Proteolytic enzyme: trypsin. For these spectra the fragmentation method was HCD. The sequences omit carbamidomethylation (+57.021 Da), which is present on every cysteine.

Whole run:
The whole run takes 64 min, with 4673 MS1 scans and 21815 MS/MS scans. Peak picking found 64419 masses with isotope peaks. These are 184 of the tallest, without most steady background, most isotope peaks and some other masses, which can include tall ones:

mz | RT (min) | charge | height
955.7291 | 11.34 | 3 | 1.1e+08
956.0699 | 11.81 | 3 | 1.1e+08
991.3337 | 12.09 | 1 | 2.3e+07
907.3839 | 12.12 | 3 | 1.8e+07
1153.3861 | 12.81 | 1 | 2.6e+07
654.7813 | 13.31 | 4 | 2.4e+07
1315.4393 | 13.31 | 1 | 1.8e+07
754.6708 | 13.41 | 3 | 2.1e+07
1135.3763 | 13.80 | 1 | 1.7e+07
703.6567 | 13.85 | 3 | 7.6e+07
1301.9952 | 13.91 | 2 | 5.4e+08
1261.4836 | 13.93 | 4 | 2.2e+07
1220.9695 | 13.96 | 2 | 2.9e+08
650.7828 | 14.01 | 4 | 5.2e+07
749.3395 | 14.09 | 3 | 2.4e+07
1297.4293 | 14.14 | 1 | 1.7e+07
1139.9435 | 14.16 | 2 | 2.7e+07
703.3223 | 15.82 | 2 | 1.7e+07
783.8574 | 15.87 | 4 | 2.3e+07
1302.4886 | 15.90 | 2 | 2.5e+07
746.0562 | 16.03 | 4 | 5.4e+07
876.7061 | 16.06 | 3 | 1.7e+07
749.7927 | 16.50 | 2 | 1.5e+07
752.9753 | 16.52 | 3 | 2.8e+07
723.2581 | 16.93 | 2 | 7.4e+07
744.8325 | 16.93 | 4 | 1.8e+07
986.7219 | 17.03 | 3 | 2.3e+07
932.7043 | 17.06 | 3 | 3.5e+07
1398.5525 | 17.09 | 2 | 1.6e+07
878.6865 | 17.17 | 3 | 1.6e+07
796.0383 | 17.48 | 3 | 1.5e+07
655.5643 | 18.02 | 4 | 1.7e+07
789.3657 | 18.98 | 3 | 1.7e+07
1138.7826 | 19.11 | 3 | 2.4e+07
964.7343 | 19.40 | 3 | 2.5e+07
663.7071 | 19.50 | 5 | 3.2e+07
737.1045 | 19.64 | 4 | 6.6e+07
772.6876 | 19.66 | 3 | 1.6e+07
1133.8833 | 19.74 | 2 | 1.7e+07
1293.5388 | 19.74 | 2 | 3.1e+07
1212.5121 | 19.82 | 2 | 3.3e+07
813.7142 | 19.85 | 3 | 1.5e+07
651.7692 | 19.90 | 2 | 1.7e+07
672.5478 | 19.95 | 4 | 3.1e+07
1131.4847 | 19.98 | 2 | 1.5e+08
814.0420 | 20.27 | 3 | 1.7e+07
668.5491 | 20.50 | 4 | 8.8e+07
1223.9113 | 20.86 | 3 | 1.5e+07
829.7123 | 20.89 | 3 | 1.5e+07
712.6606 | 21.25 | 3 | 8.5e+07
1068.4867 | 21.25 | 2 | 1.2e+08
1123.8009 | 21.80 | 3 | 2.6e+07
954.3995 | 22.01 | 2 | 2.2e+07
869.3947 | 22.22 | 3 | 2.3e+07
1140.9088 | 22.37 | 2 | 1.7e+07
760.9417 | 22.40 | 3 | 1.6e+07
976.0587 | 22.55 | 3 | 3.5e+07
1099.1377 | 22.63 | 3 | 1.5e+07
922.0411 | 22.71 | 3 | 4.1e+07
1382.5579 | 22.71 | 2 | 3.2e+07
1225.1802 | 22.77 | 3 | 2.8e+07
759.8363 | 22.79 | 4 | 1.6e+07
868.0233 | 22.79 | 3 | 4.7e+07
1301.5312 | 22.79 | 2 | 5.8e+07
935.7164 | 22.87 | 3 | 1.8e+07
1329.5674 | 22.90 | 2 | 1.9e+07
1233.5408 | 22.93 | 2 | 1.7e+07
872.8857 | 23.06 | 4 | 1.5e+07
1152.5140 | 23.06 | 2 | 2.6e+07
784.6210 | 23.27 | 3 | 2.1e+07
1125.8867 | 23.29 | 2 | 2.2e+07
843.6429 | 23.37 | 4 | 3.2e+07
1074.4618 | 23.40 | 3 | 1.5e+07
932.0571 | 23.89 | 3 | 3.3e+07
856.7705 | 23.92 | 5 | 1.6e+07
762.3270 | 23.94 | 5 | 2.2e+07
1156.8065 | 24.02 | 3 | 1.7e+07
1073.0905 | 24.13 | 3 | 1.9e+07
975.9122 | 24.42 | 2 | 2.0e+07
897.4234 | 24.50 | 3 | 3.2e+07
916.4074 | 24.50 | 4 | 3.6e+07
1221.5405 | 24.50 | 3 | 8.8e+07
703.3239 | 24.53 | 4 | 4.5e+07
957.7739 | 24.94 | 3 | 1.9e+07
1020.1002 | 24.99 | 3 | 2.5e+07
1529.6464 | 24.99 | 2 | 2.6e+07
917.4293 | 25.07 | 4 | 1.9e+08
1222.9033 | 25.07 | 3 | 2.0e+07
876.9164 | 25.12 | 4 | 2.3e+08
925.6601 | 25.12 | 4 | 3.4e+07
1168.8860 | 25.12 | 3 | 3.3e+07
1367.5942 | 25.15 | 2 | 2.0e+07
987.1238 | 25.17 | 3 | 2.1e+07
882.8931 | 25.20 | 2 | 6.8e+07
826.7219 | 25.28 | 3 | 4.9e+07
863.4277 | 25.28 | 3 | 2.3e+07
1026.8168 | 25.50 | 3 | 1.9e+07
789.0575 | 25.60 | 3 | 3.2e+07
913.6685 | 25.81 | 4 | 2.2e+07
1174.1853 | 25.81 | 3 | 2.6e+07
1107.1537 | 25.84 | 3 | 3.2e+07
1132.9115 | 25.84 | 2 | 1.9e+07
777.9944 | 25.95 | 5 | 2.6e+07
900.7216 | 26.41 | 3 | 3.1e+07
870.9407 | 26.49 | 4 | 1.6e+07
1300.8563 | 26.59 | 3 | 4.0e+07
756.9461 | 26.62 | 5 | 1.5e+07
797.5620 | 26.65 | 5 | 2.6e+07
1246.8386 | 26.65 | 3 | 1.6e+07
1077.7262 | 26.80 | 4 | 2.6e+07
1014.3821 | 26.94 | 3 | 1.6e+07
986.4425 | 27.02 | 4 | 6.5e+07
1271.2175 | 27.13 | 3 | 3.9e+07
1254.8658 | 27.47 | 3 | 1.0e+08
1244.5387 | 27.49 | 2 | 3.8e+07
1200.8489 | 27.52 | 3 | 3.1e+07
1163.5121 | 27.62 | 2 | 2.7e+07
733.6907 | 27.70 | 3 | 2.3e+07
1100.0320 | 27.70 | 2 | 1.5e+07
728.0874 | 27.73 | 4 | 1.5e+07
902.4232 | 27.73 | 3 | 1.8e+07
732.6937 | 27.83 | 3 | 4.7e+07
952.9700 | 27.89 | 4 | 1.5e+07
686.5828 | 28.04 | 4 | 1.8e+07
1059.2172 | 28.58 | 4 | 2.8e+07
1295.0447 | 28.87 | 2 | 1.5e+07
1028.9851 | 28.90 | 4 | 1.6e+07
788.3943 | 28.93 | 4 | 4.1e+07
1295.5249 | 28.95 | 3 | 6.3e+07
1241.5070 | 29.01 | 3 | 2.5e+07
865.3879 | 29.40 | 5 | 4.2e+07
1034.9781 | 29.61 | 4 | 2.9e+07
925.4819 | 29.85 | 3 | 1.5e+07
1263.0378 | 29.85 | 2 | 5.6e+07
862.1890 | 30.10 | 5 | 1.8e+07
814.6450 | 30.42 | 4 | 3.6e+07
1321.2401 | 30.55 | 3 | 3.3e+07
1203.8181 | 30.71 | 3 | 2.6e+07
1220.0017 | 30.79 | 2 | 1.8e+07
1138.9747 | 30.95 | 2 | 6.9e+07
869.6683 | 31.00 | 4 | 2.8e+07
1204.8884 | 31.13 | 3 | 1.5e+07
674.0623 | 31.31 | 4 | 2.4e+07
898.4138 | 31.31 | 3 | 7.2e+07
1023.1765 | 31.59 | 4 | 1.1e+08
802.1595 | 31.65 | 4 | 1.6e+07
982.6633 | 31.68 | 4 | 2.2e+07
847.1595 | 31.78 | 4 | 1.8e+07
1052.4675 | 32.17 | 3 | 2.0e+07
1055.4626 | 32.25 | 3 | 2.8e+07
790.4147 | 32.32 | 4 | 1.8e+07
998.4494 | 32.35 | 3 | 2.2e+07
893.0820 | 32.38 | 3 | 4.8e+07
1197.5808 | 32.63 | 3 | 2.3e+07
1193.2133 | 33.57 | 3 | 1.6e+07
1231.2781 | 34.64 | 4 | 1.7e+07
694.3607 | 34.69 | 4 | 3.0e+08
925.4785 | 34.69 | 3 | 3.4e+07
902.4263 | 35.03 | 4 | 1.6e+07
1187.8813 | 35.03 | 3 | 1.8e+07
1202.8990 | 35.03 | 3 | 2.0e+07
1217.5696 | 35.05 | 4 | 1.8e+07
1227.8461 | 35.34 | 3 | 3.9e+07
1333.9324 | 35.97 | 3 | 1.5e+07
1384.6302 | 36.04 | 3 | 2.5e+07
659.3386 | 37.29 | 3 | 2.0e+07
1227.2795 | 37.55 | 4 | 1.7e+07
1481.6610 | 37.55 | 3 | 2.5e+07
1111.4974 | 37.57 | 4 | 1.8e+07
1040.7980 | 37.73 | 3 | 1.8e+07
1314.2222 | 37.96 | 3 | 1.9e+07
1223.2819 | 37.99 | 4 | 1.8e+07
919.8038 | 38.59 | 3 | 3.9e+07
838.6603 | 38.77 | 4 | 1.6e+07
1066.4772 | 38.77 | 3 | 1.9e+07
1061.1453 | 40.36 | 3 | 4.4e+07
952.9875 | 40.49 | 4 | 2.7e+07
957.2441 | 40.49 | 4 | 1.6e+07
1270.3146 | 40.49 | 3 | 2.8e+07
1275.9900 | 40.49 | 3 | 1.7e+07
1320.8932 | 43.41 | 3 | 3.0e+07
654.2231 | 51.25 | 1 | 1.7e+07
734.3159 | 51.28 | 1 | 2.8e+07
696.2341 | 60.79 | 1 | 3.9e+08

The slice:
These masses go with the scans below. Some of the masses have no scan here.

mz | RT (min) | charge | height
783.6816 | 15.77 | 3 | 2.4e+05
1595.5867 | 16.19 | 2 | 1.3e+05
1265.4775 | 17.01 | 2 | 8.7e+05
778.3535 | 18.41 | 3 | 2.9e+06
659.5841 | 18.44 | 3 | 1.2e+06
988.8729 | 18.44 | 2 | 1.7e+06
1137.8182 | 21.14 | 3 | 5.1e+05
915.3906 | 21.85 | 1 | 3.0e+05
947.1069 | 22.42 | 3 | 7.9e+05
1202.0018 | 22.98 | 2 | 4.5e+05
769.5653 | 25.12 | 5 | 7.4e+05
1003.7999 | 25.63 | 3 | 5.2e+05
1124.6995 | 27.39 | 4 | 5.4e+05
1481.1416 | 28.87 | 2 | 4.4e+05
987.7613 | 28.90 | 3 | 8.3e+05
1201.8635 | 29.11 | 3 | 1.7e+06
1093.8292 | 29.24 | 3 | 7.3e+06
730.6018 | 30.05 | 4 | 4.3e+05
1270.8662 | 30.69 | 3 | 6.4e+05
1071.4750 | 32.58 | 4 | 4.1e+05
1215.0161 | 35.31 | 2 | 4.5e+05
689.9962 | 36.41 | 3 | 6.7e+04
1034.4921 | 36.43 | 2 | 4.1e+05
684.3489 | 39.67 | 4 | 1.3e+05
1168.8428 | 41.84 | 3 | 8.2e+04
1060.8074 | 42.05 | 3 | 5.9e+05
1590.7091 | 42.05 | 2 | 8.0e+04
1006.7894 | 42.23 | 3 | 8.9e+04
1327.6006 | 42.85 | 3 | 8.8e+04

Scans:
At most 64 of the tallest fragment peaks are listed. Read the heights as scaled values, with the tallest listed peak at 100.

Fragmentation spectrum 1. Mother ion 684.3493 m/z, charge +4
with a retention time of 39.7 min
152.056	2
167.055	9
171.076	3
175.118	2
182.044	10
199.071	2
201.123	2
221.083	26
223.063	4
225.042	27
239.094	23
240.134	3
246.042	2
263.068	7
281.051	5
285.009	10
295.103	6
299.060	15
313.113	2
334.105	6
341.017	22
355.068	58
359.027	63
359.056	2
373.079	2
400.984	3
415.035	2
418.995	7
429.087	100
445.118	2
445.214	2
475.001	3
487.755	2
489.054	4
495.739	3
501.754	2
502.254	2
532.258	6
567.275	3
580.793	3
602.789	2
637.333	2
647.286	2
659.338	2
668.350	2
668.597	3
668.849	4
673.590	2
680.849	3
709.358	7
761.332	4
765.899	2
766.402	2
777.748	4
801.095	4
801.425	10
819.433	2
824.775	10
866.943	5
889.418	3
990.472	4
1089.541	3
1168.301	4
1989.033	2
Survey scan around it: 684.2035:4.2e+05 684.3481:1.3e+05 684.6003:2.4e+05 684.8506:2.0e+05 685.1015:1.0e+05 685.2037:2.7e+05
Best candidate: DM[+15.9949]AAVQRTLMALGSLAVTKNDGHYR - almost certain, 99%
Labelled peaks: y1 (175.118), y4 (532.258), y5 (647.286), y6 (761.332), y8 (990.472), y8++ (495.739), y9 (1089.541), y10++ (580.793), y11++ (637.333), y12++ (680.849), y13++ (709.358), y14++ (765.899), y15++ (801.425), y16++ (866.943), y22+++ (801.095), y23+++ (824.775), b2 (263.068), b3 (334.105), b8 (889.418), b8++ (445.214), b9++ (501.754), b10++ (567.275), b11++ (602.789), b12++ (659.338), b2-CH4SO (199.071), prec-CH4SO++++ (668.350), b9++ iso1 (502.254), prec-CH4SO++++ iso1 (668.597), prec-CH4SO++++ iso2 (668.849), y14++ iso1 (766.402)

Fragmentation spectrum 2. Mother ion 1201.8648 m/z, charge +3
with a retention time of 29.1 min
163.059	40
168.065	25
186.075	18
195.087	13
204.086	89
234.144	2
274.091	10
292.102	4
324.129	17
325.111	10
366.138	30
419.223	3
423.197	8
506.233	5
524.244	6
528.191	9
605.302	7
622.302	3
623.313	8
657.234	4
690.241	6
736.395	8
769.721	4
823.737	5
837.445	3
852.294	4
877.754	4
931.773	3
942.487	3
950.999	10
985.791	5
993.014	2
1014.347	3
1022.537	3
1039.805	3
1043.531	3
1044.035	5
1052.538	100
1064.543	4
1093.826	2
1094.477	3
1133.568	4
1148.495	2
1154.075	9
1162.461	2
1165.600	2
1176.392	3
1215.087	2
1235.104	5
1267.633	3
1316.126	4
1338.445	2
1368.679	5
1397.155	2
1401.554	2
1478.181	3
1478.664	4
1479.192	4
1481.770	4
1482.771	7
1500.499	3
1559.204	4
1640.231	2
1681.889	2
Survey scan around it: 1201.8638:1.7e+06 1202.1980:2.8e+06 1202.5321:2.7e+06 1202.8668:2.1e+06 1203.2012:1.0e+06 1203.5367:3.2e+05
Best candidate: GHEVTVLTSSASTLVNASK carrying about 1703 Da of N-glycan of unsettled composition - highly likely, 90%
Labelled peaks: y2 (234.144), y4 (419.223), y12 (1165.600), b2 (195.087), b3 (324.129), b4 (423.197), b5 (524.244), b6 (623.313), b7 (736.395), b8 (837.445), b15 (1482.771), b5-H2O (506.233), b6-H2O (605.302), HexNAc-2H2O (168.065), HexNAc-H2O (186.075), HexNAc (204.086), HexHexNAc (366.138), Hex2HexNAc (528.191), Y2+++ (769.721), Y3+++ (823.737), Y4+++ (877.754), Y5+++ (931.773), Y0++ (950.999), Y1++ (1052.538), Y2++ (1154.075), Y3++ (1235.104), Y4++ (1316.126), Y5++ (1397.155)

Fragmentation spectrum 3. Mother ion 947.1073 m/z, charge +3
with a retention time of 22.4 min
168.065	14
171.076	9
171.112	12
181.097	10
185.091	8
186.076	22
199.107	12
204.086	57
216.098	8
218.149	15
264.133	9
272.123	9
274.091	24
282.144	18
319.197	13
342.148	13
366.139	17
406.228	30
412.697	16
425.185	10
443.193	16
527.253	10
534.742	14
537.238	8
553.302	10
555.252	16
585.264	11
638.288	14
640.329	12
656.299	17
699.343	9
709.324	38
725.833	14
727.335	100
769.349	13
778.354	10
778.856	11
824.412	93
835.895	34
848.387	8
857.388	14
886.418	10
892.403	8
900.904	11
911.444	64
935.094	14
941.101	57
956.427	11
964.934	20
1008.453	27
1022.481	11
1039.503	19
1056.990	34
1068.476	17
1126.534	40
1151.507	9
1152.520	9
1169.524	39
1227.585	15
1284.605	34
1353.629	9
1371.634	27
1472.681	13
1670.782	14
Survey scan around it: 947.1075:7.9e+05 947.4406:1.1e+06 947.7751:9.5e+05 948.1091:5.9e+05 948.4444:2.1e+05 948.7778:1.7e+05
Best candidate: ATGSTHTAPPM[+15.9949]TPTTSGTSQSPSSFSTAK - almost certain, 99%
Labelled peaks: y2 (218.149), y3 (319.197), y4 (406.228), y5 (553.302), y6 (640.329), y8 (824.412), y9 (911.444), y10 (1039.503), y11 (1126.534), y12 (1227.585), y13 (1284.605), y14 (1371.634), y15 (1472.681), y17 (1670.782), y17++ (835.895), y18++ (886.418), b6 (555.252), b7 (656.299), b8 (727.335), b9++ (412.697), b11 (1068.476), b11++ (534.742), b12 (1169.524), b12++ (585.264), b16++ (778.354), b18++ (857.388), b19++ (900.904), b20++ (964.934), b21++ (1008.453), y10-NH3 (1022.481), y14-H2O (1353.629), y16-NH3++ (778.856), b6-H2O (537.238), b7-H2O (638.288), b8-H2O (709.324), b12-H2O (1151.507), b15-H2O++ (725.833), b16-H2O++ (769.349), b18-H2O++ (848.387), b20-NH3++ (956.427), a6 (527.253), a8 (699.343), prec-H2O+++ (941.101), internal-TP-CO (171.112), internal-TP-H2O (181.097), internal-SP (185.091), internal-TP (199.107), internal-SQ (216.098), internal-SPS (272.123), internal-PPM[+15.9949] (342.148), internal-PPM[+15.9949]T (443.193), b12-H2O iso1 (1152.520)

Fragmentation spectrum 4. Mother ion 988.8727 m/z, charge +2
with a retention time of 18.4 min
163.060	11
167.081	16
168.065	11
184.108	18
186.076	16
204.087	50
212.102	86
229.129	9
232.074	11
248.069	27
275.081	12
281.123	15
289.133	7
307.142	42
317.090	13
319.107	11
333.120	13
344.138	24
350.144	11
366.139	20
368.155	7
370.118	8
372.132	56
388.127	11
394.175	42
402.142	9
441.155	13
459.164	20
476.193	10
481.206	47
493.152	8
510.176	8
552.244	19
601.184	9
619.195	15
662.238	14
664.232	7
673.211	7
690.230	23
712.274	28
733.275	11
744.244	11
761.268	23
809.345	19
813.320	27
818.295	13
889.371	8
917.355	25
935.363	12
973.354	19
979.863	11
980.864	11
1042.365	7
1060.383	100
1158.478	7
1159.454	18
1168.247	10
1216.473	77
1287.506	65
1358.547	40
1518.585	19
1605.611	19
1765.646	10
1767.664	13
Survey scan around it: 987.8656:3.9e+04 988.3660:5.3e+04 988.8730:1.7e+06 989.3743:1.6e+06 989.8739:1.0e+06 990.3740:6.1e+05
Best candidate: PNCSCAAGVSCTCASSCK - almost certain, 99%
Labelled peaks: y2 (307.142), y3 (394.175), y4 (481.206), y5 (552.244), y6 (712.274), y7 (813.320), y8 (973.354), y9 (1060.383), y10 (1159.454), y11 (1216.473), y12 (1287.506), y13 (1358.547), y14 (1518.585), y15 (1605.611), y16 (1765.646), b2 (212.102), b3 (372.132), b4 (459.164), b5 (619.195), b6 (690.230), b7 (761.268), b8 (818.295), b9 (917.355), y2-H2O (289.133), y9-H2O (1042.365), b4-H2O (441.155), b5-H2O (601.184), b6-NH3 (673.211), b7-NH3 (744.244), a2 (184.108), a3 (344.138), a6 (662.238), a7 (733.275), prec-H2O++ (979.863), internal-CA (232.074), internal-CS (248.069), internal-NC (275.081), internal-SCA (319.107), internal-TCA (333.120), internal-CTCA (493.152)

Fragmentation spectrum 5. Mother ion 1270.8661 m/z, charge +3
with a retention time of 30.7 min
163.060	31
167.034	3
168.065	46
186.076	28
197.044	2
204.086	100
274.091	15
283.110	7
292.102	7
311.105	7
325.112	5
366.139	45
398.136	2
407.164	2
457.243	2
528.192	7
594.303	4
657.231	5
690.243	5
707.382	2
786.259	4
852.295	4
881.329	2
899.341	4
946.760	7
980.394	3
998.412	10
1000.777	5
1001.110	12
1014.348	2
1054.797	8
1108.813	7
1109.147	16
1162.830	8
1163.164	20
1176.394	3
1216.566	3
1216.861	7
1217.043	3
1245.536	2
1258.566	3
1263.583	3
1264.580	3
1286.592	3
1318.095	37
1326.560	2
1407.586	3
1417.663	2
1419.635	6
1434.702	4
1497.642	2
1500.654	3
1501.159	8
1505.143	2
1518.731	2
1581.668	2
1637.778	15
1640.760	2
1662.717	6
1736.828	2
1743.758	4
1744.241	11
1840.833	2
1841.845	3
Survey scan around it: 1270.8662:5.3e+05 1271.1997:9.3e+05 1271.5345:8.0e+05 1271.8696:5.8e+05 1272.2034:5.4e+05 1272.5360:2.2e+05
Best candidate: M[+15.9949]YSEGSDIVPQSNETALHYFK, glycosylated (about 1378 Da of glycan, composition uncertain) - highly likely, 90%
Labelled peaks: y3 (457.243), y4 (594.303), y5 (707.382), y12 (1434.702), b2 (311.105), b3 (398.136), b7 (786.259), b8 (899.341), b9 (998.412), y12-NH3 (1417.663), b8-H2O (881.329), b9-H2O (980.394), a2 (283.110), HexNAc-2H2O (168.065), HexNAc-H2O (186.076), HexNAc (204.086), HexHexNAc (366.139), Hex2HexNAc (528.192), Y2+++ (946.760), Y3+++ (1000.777), Y4+++ (1054.797), Y5+++ (1108.813), Y1++ (1318.095), Y2++ (1419.635), Y3++ (1500.654), Y5++ (1662.717), Y3+++ iso1 (1001.110), Y5+++ iso1 (1109.147), Y3++ iso1 (1501.159)

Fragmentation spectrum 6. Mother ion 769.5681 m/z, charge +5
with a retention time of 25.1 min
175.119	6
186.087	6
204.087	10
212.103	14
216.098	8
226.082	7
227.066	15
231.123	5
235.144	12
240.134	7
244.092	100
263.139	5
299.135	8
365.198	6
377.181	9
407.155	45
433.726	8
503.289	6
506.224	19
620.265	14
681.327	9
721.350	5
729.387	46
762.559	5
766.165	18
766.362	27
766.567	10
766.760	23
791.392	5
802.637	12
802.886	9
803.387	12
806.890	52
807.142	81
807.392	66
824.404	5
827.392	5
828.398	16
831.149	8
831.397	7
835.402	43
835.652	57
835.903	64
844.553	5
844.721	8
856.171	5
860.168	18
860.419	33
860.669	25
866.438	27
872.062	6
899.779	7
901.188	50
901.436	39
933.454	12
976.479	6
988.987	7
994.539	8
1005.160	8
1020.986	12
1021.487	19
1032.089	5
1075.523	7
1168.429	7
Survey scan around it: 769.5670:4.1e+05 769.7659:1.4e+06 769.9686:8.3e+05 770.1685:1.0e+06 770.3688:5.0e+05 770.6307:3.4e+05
Best candidate: DQYVNPNSQTTLGQEKPSEQEM[+15.9949]SEIKHPETINR - highly likely, 90%
Labelled peaks: y1 (175.119), y4 (503.289), y6 (729.387), y6++ (365.198), y7 (866.438), y7++ (433.726), y8 (994.539), y17++ (1020.986), y21+++ (828.398), y23+++ (899.779), y24+++ (933.454), y26+++ (1005.160), y28+++ (1075.523), b2 (244.092), b3 (407.155), b4 (506.224), b5 (620.265), y13-H2O++ (791.392), y17-CH4SO++ (988.987), b2-H2O (226.082), b2-NH3 (227.066), a2 (216.098), prec-NH3^5 (766.165), internal-PNS (299.135), internal-YVN (377.181), prec-NH3^5 iso1 (766.362), prec-NH3^5 iso2 (766.567), y17++ iso1 (1021.487)

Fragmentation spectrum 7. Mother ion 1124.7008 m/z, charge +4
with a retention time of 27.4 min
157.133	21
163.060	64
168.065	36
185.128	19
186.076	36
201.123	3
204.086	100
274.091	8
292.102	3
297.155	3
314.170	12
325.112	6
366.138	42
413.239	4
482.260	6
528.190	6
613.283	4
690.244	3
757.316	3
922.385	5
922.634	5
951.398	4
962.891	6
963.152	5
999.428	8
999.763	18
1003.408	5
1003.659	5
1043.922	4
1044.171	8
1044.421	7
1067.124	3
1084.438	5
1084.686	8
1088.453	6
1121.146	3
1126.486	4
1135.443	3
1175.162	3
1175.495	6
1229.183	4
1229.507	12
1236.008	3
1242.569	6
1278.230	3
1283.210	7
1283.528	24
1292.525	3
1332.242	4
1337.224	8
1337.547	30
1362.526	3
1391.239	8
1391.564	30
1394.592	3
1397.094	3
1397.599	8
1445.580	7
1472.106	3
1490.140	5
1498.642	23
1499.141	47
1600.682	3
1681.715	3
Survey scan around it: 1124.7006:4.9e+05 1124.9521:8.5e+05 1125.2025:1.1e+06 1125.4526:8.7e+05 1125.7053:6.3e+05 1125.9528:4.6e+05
Best candidate: ALEVNTVTCQLNCSDHGHCDSFTK plus an N-glycan near 1703 Da; its composition is open - highly likely, 90%
Labelled peaks: y4 (482.260), y6 (757.316), y8 (951.398), y9 (1088.453), b2 (185.128), b3 (314.170), b4 (413.239), a2 (157.133), HexNAc-2H2O (168.065), HexNAc-H2O (186.076), HexNAc (204.086), HexHexNAc (366.138), Hex2HexNAc (528.190), Y1+++ (999.428), Y2+++ (1067.124), Y3+++ (1121.146), Y4+++ (1175.162), Y5+++ (1229.183), Y0++ (1397.094), Y1++ (1498.642), internal-TV (201.123), Y1+++ iso1 (999.763), Y4+++ iso1 (1175.495), Y5+++ iso1 (1229.507), Y0++ iso1 (1397.599), Y1++ iso1 (1499.141)

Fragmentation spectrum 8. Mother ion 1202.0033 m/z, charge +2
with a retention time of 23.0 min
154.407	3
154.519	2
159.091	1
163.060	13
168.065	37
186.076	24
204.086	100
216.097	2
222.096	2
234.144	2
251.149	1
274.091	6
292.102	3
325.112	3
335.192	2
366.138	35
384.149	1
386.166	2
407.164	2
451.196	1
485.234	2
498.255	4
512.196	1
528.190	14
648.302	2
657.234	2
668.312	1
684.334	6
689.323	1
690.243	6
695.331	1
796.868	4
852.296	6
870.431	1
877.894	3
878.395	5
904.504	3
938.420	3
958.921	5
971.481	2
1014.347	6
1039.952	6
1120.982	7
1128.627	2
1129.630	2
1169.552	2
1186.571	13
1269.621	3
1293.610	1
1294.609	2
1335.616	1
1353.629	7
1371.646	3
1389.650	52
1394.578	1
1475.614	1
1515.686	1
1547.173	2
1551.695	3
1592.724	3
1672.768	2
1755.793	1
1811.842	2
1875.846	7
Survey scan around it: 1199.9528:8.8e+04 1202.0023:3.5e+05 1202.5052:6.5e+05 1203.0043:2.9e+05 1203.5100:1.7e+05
Best candidate: NTTSVWYTSK, glycosylated (about 1216 Da of glycan, composition uncertain) - highly likely, 90%
Labelled peaks: y2 (234.144), y3 (335.192), y4 (498.255), y5 (684.334), y7 (870.431), y8 (971.481), b2 (216.097), b6 (689.323), b4-H2O (386.166), b5-H2O (485.234), HexNAc-2H2O (168.065), HexNAc-H2O (186.076), HexNAc (204.086), HexHexNAc (366.138), Hex2HexNAc (528.190), Y1++ (695.331), Y2++ (796.868), Y3++ (877.894), Y4++ (958.921), Y5++ (1039.952), Y0 (1186.571), Y1 (1389.650), Y2 (1592.724), internal-WYT (451.196), W immonium (159.091), Y3++ iso1 (878.395)

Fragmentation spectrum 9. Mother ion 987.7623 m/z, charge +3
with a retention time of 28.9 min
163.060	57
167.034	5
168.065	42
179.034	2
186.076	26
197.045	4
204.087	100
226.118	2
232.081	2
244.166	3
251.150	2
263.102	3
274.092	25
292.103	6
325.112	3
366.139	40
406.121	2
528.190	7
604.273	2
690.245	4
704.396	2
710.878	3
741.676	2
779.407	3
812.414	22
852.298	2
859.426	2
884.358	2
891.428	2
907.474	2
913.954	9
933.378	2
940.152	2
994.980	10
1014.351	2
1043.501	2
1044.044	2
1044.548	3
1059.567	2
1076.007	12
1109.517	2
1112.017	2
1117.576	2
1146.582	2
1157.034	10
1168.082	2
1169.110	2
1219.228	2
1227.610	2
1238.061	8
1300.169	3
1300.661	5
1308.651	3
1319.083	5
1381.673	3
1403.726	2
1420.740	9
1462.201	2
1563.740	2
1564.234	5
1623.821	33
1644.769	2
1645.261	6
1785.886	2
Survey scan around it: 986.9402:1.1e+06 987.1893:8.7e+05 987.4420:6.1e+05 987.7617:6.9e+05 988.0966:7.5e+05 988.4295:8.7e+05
Best candidate: FDVNQLQNTTIK carrying about 1541 Da of N-glycan of unsettled composition - highly likely, 90%
Labelled peaks: y6 (704.396), y9 (1059.567), b2 (263.102), b5 (604.273), HexNAc-2H2O (168.065), HexNAc-H2O (186.076), HexNAc (204.087), HexHexNAc (366.139), Hex2HexNAc (528.190), Y0++ (710.878), Y1++ (812.414), Y2++ (913.954), Y3++ (994.980), Y4++ (1076.007), Y5++ (1157.034), Y0 (1420.740), Y1 (1623.821)

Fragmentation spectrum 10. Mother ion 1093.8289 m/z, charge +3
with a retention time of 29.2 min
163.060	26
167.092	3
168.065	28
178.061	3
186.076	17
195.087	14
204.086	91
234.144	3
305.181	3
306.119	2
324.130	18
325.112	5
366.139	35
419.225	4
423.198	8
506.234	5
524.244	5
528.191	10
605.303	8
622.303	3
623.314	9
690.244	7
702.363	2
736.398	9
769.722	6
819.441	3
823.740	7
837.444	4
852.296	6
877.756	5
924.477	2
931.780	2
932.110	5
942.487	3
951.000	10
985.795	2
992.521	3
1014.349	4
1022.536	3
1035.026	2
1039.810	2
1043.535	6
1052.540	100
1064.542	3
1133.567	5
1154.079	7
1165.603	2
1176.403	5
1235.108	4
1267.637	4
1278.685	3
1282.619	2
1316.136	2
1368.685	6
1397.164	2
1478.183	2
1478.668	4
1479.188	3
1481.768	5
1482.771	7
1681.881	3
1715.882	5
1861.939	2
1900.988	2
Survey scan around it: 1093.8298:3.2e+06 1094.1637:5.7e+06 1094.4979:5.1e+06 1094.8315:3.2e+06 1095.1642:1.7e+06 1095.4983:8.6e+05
Best candidate: GHEVTVLTSSASTLVN[+1378.4757]ASK - highly likely, 90%
Labelled peaks: y2 (234.144), y3 (305.181), y4 (419.225), y12 (1165.603), y13 (1278.685), b2 (195.087), b3 (324.130), b4 (423.198), b5 (524.244), b6 (623.314), b7 (736.398), b8 (837.444), b9 (924.477), b15 (1482.771), b3-H2O (306.119), b5-H2O (506.234), b6-H2O (605.303), a2 (167.092), HexNAc-2H2O (168.065), HexNAc-H2O (186.076), HexNAc (204.086), HexHexNAc (366.139), Hex2HexNAc (528.191), Y2+++ (769.722), Y3+++ (823.740), Y4+++ (877.756), Y5+++ (931.780), Y0++ (951.000), Y1++ (1052.540), Y2++ (1154.079), Y3++ (1235.108), Y4++ (1316.136), Y5++ (1397.164), Y0 (1900.988), Y5+++ iso1 (932.110)

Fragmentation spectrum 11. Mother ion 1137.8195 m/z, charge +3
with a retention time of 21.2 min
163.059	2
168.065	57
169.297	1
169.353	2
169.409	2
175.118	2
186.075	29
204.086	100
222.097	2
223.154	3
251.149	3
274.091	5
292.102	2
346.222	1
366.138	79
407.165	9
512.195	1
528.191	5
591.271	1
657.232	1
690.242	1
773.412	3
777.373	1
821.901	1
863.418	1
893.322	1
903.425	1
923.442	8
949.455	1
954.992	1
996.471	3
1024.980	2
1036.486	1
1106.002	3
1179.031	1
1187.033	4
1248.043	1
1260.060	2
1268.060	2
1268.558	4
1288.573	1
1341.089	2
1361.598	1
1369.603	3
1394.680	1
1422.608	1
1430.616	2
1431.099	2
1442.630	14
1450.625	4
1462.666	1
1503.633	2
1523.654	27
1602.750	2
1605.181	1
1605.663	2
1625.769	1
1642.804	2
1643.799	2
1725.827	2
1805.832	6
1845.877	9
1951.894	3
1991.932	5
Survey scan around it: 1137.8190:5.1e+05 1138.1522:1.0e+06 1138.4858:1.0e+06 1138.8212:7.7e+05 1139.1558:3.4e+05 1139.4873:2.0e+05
Best candidate: HLLENSTASVSEAER plus an N-glycan near 1769 Da; its composition is open - highly likely, 90%
Labelled peaks: y1 (175.118), y5 (591.271), y7 (777.373), y9 (949.455), y10 (1036.486), b2 (251.149), b3-H2O (346.222), a2 (223.154), HexNAc-2H2O (168.065), HexNAc-H2O (186.075), HexNAc (204.086), HexHexNAc (366.138), HexHexNAcFuc (512.195), Hex2HexNAc (528.191), Y0++ (821.901), Y1++ (923.442), Y1+Fuc++ (996.471), Y2++ (1024.980), Y3++ (1106.002), Y4++ (1187.033), Y5++ (1268.060), Y0 (1642.804), Y1 (1845.877), Y1+Fuc (1991.932), Y5++ iso1 (1268.558), Y0 iso1 (1643.799)

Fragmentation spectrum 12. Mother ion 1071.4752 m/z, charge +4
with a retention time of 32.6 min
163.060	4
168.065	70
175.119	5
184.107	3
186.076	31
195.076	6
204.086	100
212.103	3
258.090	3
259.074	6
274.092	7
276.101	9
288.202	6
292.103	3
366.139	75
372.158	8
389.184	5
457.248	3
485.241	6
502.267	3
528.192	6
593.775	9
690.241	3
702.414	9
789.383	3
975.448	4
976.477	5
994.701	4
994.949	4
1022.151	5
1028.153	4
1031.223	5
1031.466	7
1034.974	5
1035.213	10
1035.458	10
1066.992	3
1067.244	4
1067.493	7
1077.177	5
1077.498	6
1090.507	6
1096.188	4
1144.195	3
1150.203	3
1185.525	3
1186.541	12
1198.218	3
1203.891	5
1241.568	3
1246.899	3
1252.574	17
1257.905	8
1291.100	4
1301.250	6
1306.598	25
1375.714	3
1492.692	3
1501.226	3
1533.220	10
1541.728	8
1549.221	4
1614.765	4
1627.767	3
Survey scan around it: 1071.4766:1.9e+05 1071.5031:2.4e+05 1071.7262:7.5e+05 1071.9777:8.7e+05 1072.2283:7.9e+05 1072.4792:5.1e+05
Best candidate: QM[+15.9949]LIVITDGESHDHDQLNDTALELR with an N-glycan of about 1403 Da, composition not settled - highly likely, 90%
Labelled peaks: y1 (175.119), y2 (288.202), y6 (702.414), y17++ (975.448), b2 (276.101), b3 (389.184), b4 (502.267), b2-CH4SO (212.103), b2-H2O (258.090), b2-NH3 (259.074), b3-NH3 (372.158), b4-NH3 (485.241), HexNAc-2H2O (168.065), HexNAc-H2O (186.076), HexNAc (204.086), HexHexNAc (366.139), Hex2HexNAc (528.192), Y1+++ (1028.153), Y4+++ (1203.891), Y5+++ (1257.905), Y1++ (1541.728), Y1+Fuc++ (1614.765)

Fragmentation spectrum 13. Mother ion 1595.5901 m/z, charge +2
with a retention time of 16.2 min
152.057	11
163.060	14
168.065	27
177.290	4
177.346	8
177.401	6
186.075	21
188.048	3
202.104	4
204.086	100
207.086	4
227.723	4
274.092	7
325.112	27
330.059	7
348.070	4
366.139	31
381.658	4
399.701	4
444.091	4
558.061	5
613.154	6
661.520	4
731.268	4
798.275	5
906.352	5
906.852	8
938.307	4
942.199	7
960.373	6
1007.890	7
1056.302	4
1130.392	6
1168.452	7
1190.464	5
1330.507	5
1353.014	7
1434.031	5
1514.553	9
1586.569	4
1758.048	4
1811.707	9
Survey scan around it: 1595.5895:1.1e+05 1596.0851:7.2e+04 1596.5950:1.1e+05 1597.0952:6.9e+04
Best candidate: N[+1378.4757]ETHSICTACDESCK - highly likely, 90%
Labelled peaks: y6 (798.275), y9 (1130.392), y11 (1330.507), HexNAc-2H2O (168.065), HexNAc-H2O (186.075), HexNAc (204.086), HexHexNAc (366.139), Y0++ (906.352), Y1++ (1007.890), Y3++ (1190.464), Y0 (1811.707), Y0++ iso1 (906.852)

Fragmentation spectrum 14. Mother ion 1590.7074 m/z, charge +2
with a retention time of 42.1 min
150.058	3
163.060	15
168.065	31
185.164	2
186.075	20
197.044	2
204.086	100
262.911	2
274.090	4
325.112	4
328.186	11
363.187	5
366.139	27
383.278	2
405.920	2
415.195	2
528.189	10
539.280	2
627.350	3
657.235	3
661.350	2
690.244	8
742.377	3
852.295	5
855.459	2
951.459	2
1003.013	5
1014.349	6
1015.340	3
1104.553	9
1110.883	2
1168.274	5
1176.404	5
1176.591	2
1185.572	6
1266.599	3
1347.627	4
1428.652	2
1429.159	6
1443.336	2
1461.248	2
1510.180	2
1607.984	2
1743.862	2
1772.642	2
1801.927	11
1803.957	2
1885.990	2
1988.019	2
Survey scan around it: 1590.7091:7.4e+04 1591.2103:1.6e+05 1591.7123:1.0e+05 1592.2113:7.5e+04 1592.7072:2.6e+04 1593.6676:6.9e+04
Best candidate: VIDLWDLAQSAN[+1378.4757]LTDK - highly likely, 90%
Labelled peaks: y3 (363.187), y6 (661.350), b3 (328.186), b5 (627.350), b6 (742.377), b7 (855.459), a2 (185.164), HexNAc-2H2O (168.065), HexNAc-H2O (186.075), HexNAc (204.086), HexHexNAc (366.139), Hex2HexNAc (528.189), Y1++ (1003.013), Y2++ (1104.553), Y3++ (1185.572), Y4++ (1266.599), Y5++ (1347.627), Y0 (1801.927), internal-DLW (415.195)

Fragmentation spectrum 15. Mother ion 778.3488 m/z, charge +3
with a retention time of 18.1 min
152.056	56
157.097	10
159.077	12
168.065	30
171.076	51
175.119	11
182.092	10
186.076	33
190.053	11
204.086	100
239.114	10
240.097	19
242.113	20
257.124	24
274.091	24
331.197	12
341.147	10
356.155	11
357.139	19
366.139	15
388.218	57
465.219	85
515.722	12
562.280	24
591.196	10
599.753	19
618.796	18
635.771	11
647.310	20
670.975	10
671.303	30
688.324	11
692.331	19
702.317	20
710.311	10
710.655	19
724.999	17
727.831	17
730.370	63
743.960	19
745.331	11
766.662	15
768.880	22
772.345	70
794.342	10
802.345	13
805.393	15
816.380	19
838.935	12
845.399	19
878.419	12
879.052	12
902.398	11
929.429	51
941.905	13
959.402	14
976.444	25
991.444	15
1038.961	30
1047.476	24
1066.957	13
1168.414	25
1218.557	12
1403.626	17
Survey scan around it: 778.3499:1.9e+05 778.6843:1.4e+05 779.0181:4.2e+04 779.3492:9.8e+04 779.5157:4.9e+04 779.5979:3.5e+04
Best candidate: QQPPHGGGGGGGGGGGAAMDPASSGPSK - highly likely, 90%
Labelled peaks: y3 (331.197), y4 (388.218), y6 (562.280), y8 (730.370), y9 (845.399), y10 (976.444), y11 (1047.476), y17 (1403.626), y17++ (702.317), y24++ (941.905), y26++ (1038.961), b2 (257.124), b9 (816.380), b20++ (802.345), y3-H2O++ (157.097), y10-NH3 (959.402), y11-NH3++ (515.722), b2-H2O (239.114), b2-NH3 (240.097), b16-NH3++ (599.753), prec-H2O+++ (772.345), internal-SGP (242.113)

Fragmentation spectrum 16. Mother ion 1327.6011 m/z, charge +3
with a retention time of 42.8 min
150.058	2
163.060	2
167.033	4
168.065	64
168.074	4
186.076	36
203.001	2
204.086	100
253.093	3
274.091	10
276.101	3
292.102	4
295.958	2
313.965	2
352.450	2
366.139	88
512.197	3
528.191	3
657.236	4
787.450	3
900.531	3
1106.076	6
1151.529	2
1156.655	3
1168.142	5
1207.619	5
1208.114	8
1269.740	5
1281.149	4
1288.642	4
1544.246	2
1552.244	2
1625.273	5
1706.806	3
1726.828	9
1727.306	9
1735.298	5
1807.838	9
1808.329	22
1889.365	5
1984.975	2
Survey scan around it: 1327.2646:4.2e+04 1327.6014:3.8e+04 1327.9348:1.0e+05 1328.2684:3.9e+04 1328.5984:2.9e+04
Best candidate: DHNATSILQQLPLLSAMR, glycosylated (about 1972 Da of glycan, composition uncertain), taking the precursor as the M+1 isotope peak - highly likely, 90%
Labelled peaks: y7 (787.450), y8 (900.531), y10 (1156.655), y11 (1269.740), b2 (253.093), HexNAc-2H2O (168.065), HexNAc-H2O (186.076), HexNAc (204.086), HexHexNAc (366.139), HexHexNAcFuc (512.197), Hex2HexNAc (528.191), Y1++ (1106.076), Y2++ (1207.619), Y3++ (1288.642), Y2++ iso1 (1208.114)

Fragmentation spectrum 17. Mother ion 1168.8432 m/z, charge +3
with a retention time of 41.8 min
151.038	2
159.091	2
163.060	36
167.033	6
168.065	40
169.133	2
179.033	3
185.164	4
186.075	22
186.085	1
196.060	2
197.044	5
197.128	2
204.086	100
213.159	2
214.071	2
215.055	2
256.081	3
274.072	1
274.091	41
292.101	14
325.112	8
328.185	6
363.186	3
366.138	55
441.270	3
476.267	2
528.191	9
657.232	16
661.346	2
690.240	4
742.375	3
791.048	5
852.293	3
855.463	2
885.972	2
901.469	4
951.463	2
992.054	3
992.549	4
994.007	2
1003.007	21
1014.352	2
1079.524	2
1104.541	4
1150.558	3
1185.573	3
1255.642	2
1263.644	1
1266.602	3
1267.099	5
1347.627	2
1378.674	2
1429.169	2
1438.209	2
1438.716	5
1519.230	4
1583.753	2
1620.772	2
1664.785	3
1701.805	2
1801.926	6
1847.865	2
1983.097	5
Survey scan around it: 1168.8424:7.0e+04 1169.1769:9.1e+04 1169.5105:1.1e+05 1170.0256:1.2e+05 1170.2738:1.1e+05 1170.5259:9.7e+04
Best candidate: VIDLWDLAQSANLTDK carrying about 1703 Da of N-glycan of unsettled composition - highly likely, 90%
Labelled peaks: y3 (363.186), y4 (476.267), y6 (661.346), b2 (213.159), b3 (328.185), b4 (441.270), b6 (742.375), b7 (855.463), a2 (185.164), HexNAc-2H2O (168.065), HexNAc-H2O (186.075), HexNAc (204.086), HexHexNAc (366.138), Hex2HexNAc (528.191), Y0++ (901.469), Y1++ (1003.007), Y2++ (1104.541), Y3++ (1185.573), Y4++ (1266.602), Y5++ (1347.627), Y0 (1801.926), internal-AN (186.085), W immonium (159.091), Y4++ iso1 (1267.099)

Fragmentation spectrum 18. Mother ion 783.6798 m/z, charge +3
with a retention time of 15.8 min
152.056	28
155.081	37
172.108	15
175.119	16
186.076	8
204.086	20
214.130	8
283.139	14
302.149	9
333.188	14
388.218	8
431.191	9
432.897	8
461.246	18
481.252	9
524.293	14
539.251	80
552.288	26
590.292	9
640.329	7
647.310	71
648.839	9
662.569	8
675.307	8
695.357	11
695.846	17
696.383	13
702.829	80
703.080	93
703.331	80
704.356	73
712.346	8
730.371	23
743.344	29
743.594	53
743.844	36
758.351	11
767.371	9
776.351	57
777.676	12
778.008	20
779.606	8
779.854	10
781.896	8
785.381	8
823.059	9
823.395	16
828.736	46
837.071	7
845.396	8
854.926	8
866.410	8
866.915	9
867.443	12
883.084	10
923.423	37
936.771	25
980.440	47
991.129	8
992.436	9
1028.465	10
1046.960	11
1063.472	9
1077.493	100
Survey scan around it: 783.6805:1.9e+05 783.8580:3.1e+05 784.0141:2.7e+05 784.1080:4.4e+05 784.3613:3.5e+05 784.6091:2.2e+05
Relative to scan 15, this peptide measures about 15.99 Da heavier. Shared peaks include scan 15's y4, y8 and y9. Moved by the same mass, divided by the ion's charge: scan 15's y10 to 992.436, y11 to 1063.472, y26++ to 1046.960.
Best candidate: QQPPHGGGGGGGGGGGAAM[+15.9949]DPASSGPSK - about even, 60%
Labelled peaks: y4 (388.218), y8 (730.371), y9 (845.396), y10 (992.436), y11 (1063.472), y26++ (1046.960), prec-H2O+++ (777.676), prec-NH3+++ (778.008)

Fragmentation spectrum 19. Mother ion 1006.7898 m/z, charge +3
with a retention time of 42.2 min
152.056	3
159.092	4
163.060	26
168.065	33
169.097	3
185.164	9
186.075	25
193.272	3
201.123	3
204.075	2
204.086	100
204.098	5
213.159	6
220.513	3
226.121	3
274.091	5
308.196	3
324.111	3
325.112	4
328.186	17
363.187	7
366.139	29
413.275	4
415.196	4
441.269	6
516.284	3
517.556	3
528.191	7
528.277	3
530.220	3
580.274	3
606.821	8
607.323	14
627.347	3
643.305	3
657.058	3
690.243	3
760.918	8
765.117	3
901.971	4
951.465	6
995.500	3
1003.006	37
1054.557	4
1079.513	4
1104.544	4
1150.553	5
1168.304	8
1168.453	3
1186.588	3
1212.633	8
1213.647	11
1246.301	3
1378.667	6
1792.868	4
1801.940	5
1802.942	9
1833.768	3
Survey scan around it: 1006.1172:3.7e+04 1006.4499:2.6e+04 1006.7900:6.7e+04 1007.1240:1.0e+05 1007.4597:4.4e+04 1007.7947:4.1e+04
Best candidate: VIDLWDLAQSAN[+1216.4229]LTDK - highly likely, 90%
Labelled peaks: y3 (363.187), b2 (213.159), b3 (328.186), b4 (441.269), b5 (627.347), b9 (1054.557), b11 (1212.633), a2 (185.164), a4 (413.275), HexNAc-2H2O (168.065), HexNAc-H2O (186.075), HexNAc (204.086), HexHexNAc (366.139), Hex2HexNAc (528.191), Y1++ (1003.006), Y2++ (1104.544), Y0 (1801.940), internal-DLW (415.196), internal-IDLW (528.277), internal-DLWD (530.220), W immonium (159.092), b11 iso1 (1213.647), Y0 iso1 (1802.942)

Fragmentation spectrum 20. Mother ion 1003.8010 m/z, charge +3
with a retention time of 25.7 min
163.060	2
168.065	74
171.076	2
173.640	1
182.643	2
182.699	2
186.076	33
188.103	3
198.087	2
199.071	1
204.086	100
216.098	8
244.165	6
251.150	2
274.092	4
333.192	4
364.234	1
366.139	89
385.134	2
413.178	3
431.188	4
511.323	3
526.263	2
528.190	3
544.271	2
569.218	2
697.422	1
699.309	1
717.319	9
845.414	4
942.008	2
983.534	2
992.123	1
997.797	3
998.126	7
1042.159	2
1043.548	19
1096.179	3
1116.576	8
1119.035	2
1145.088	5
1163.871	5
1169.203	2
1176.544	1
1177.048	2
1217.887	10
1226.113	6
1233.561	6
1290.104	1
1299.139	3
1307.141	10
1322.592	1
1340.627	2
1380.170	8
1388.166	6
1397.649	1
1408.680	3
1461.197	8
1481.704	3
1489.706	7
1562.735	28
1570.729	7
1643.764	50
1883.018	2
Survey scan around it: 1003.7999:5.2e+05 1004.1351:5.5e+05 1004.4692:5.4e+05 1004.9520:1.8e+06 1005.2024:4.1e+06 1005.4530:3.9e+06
Best candidate: NTNTINN[+0.9840]GTQQQAQSM[+15.9949]TTTIKPGDDWK - highly likely, 85%
Labelled peaks: y2 (333.192), y6 (717.319), y7 (845.414), y12 (1408.680), y20++ (1119.035), y21++ (1176.544), y22++ (1233.561), y23++ (1290.104), y24++ (1340.627), y25++ (1397.649), b2 (216.098), b4 (431.188), b5 (544.271), y6-H2O (699.309), b2-H2O (198.087), b2-NH3 (199.071), b4-H2O (413.178), b5-H2O (526.263), a2 (188.103), prec-H2O+++ (997.797), prec-NH3+++ (998.126), y21++ iso1 (1177.048)

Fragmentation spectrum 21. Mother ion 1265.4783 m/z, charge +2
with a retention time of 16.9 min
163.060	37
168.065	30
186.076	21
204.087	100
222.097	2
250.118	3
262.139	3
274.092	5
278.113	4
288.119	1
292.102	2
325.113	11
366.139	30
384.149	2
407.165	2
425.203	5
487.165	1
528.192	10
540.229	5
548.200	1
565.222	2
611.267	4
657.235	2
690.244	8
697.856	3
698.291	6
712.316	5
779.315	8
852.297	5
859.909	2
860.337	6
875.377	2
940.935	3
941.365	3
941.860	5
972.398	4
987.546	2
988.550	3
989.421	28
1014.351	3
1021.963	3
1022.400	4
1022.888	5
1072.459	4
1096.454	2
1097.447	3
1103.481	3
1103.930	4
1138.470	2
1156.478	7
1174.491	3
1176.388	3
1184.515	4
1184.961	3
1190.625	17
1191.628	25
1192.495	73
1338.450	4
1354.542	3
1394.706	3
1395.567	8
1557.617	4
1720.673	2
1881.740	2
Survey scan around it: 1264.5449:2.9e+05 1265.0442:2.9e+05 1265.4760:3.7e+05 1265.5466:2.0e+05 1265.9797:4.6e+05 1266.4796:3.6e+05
Best candidate: NYTADYDK plus an N-glycan near 1541 Da; its composition is open - highly likely, 90%
Labelled peaks: y2 (262.139), y3 (425.203), y4 (540.229), y5 (611.267), y6 (712.316), y7 (875.377), b2 (278.113), b5 (565.222), b5-NH3 (548.200), a2 (250.118), HexNAc-2H2O (168.065), HexNAc-H2O (186.076), HexNAc (204.087), HexHexNAc (366.139), Hex2HexNAc (528.192), Y2++ (698.291), Y3++ (779.315), Y5++ (941.365), Y0 (989.421), Y1 (1192.495), Y2 (1395.567), Y5 (1881.740), internal-TAD (288.119), Y5++ iso1 (941.860)

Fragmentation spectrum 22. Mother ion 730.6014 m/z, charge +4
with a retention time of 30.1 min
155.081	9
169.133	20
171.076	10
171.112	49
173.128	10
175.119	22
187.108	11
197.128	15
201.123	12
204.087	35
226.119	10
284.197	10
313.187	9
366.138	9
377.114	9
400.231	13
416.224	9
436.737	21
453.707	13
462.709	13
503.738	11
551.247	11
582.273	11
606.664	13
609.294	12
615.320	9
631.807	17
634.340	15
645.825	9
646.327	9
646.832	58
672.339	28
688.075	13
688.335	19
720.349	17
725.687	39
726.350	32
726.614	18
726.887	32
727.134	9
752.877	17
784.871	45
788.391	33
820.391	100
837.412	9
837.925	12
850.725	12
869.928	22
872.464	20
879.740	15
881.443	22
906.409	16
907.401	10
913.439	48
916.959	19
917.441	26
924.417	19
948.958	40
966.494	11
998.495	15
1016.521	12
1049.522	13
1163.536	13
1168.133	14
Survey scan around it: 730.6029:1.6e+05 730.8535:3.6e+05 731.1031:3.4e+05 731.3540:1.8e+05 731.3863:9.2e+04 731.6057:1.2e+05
Best candidate: VALSECYTVASVAEM[+15.9949]PQNYRPHPQR - almost certain, 99%
Labelled peaks: y1 (175.119), y3 (400.231), y5 (634.340), y10++ (646.832), y11++ (720.349), y12++ (784.871), y13++ (820.391), y14++ (869.928), y15++ (913.439), y15+++ (609.294), y16++ (948.958), y17++ (998.495), y23++++ (688.075), b2 (171.112), b3 (284.197), b8 (924.417), y12-CH4SO++ (752.877), y13-CH4SO++ (788.391), y14-CH4SO++ (837.925), y15-CH4SO++ (881.443), y16-CH4SO++ (916.959), y17-CH4SO++ (966.494), b11-H2O (1163.536), prec-NH3++++ (726.350), internal-LS-CO (173.128), internal-SV (187.108), internal-LS (201.123), internal-PQ (226.119), internal-SEC (377.114)

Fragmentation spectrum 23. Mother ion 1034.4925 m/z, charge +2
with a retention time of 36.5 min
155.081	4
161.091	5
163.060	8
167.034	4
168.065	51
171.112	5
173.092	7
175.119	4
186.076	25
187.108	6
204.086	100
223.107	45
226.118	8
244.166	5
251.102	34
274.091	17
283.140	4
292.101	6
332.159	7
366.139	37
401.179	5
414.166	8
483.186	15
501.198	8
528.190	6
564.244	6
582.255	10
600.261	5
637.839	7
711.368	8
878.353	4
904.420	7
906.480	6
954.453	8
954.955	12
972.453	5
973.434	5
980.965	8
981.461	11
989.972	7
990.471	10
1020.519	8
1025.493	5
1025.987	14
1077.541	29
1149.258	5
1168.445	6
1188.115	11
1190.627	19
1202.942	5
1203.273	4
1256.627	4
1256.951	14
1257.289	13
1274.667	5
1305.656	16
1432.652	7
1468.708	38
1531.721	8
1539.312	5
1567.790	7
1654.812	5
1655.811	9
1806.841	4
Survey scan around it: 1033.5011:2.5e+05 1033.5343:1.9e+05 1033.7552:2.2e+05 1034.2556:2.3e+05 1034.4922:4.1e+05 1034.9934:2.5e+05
Best candidate: SYYSVYDLGNNRVGFATAA - almost certain, 99%
Labelled peaks: y2 (161.091), y9 (906.480), y10 (1020.519), y11 (1077.541), y12 (1190.627), y13 (1305.656), y14 (1468.708), y15 (1567.790), y16 (1654.812), b2 (251.102), b3 (414.166), b4 (501.198), b5 (600.261), b7 (878.353), b12 (1432.652), b13 (1531.721), b16 (1806.841), b17++ (954.453), b18++ (989.972), b4-H2O (483.186), b5-H2O (582.255), b8-H2O (973.434), b18-H2O++ (980.965), b18-NH3++ (981.461), a2 (223.107), prec-H2O++ (1025.493), prec-NH3++ (1025.987), internal-AT-H2O (155.081), internal-LG (171.112), internal-AT (173.092), internal-SV (187.108), b17++ iso1 (954.955), b18++ iso1 (990.471), y16 iso1 (1655.811)

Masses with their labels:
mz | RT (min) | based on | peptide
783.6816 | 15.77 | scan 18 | QQPPHGGGGGGGGGGGAAM[+15.9949]DPASSGPSK (uncertain)
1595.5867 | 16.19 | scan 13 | N[+1378.4757]ETHSICTACDESCK
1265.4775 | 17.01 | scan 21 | NYTADYDK, glycosylated (about 1541 Da of glycan, composition uncertain)
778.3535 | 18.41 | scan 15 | QQPPHGGGGGGGGGGGAAMDPASSGPSK
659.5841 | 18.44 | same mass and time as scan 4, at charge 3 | PNCSCAAGVSCTCASSCK
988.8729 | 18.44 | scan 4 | PNCSCAAGVSCTCASSCK
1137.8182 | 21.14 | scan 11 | HLLENSTASVSEAER, glycosylated (about 1769 Da of glycan, composition uncertain)
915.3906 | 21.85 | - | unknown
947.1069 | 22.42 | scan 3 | ATGSTHTAPPM[+15.9949]TPTTSGTSQSPSSFSTAK
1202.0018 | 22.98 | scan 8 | NTTSVWYTSK with an N-glycan of about 1216 Da, composition not settled
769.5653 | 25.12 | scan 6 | DQYVNPNSQTTLGQEKPSEQEM[+15.9949]SEIKHPETINR
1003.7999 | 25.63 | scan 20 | NTNTINN[+0.9840]GTQQQAQSM[+15.9949]TTTIKPGDDWK
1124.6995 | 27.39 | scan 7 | ALEVNTVTCQLNCSDHGHCDSFTK, glycosylated (about 1703 Da of glycan, composition uncertain)
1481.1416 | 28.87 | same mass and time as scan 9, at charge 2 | FDVNQLQNTTIK plus an N-glycan near 1541 Da; its composition is open
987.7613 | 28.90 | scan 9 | FDVNQLQNTTIK carrying about 1541 Da of N-glycan of unsettled composition
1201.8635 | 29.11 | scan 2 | GHEVTVLTSSASTLVNASK plus an N-glycan near 1703 Da; its composition is open
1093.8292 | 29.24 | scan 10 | GHEVTVLTSSASTLVN[+1378.4757]ASK
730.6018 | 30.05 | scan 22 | VALSECYTVASVAEM[+15.9949]PQNYRPHPQR
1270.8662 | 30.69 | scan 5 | M[+15.9949]YSEGSDIVPQSNETALHYFK plus an N-glycan near 1378 Da; its composition is open
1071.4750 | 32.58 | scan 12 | QM[+15.9949]LIVITDGESHDHDQLNDTALELR with an N-glycan of about 1403 Da, composition not settled
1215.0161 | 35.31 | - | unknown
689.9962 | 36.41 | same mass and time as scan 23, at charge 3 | SYYSVYDLGNNRVGFATAA
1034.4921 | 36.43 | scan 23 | SYYSVYDLGNNRVGFATAA
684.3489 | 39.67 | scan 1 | DM[+15.9949]AAVQRTLMALGSLAVTKNDGHYR
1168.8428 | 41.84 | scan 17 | VIDLWDLAQSANLTDK plus an N-glycan near 1703 Da; its composition is open
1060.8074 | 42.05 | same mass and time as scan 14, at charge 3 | VIDLWDLAQSAN[+1378.4757]LTDK
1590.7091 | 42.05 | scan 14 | VIDLWDLAQSAN[+1378.4757]LTDK
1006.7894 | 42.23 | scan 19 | VIDLWDLAQSAN[+1216.4229]LTDK
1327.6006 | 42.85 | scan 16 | DHNATSILQQLPLLSAMR, glycosylated (about 1972 Da of glycan, composition uncertain), taking the precursor as the M+1 isotope peak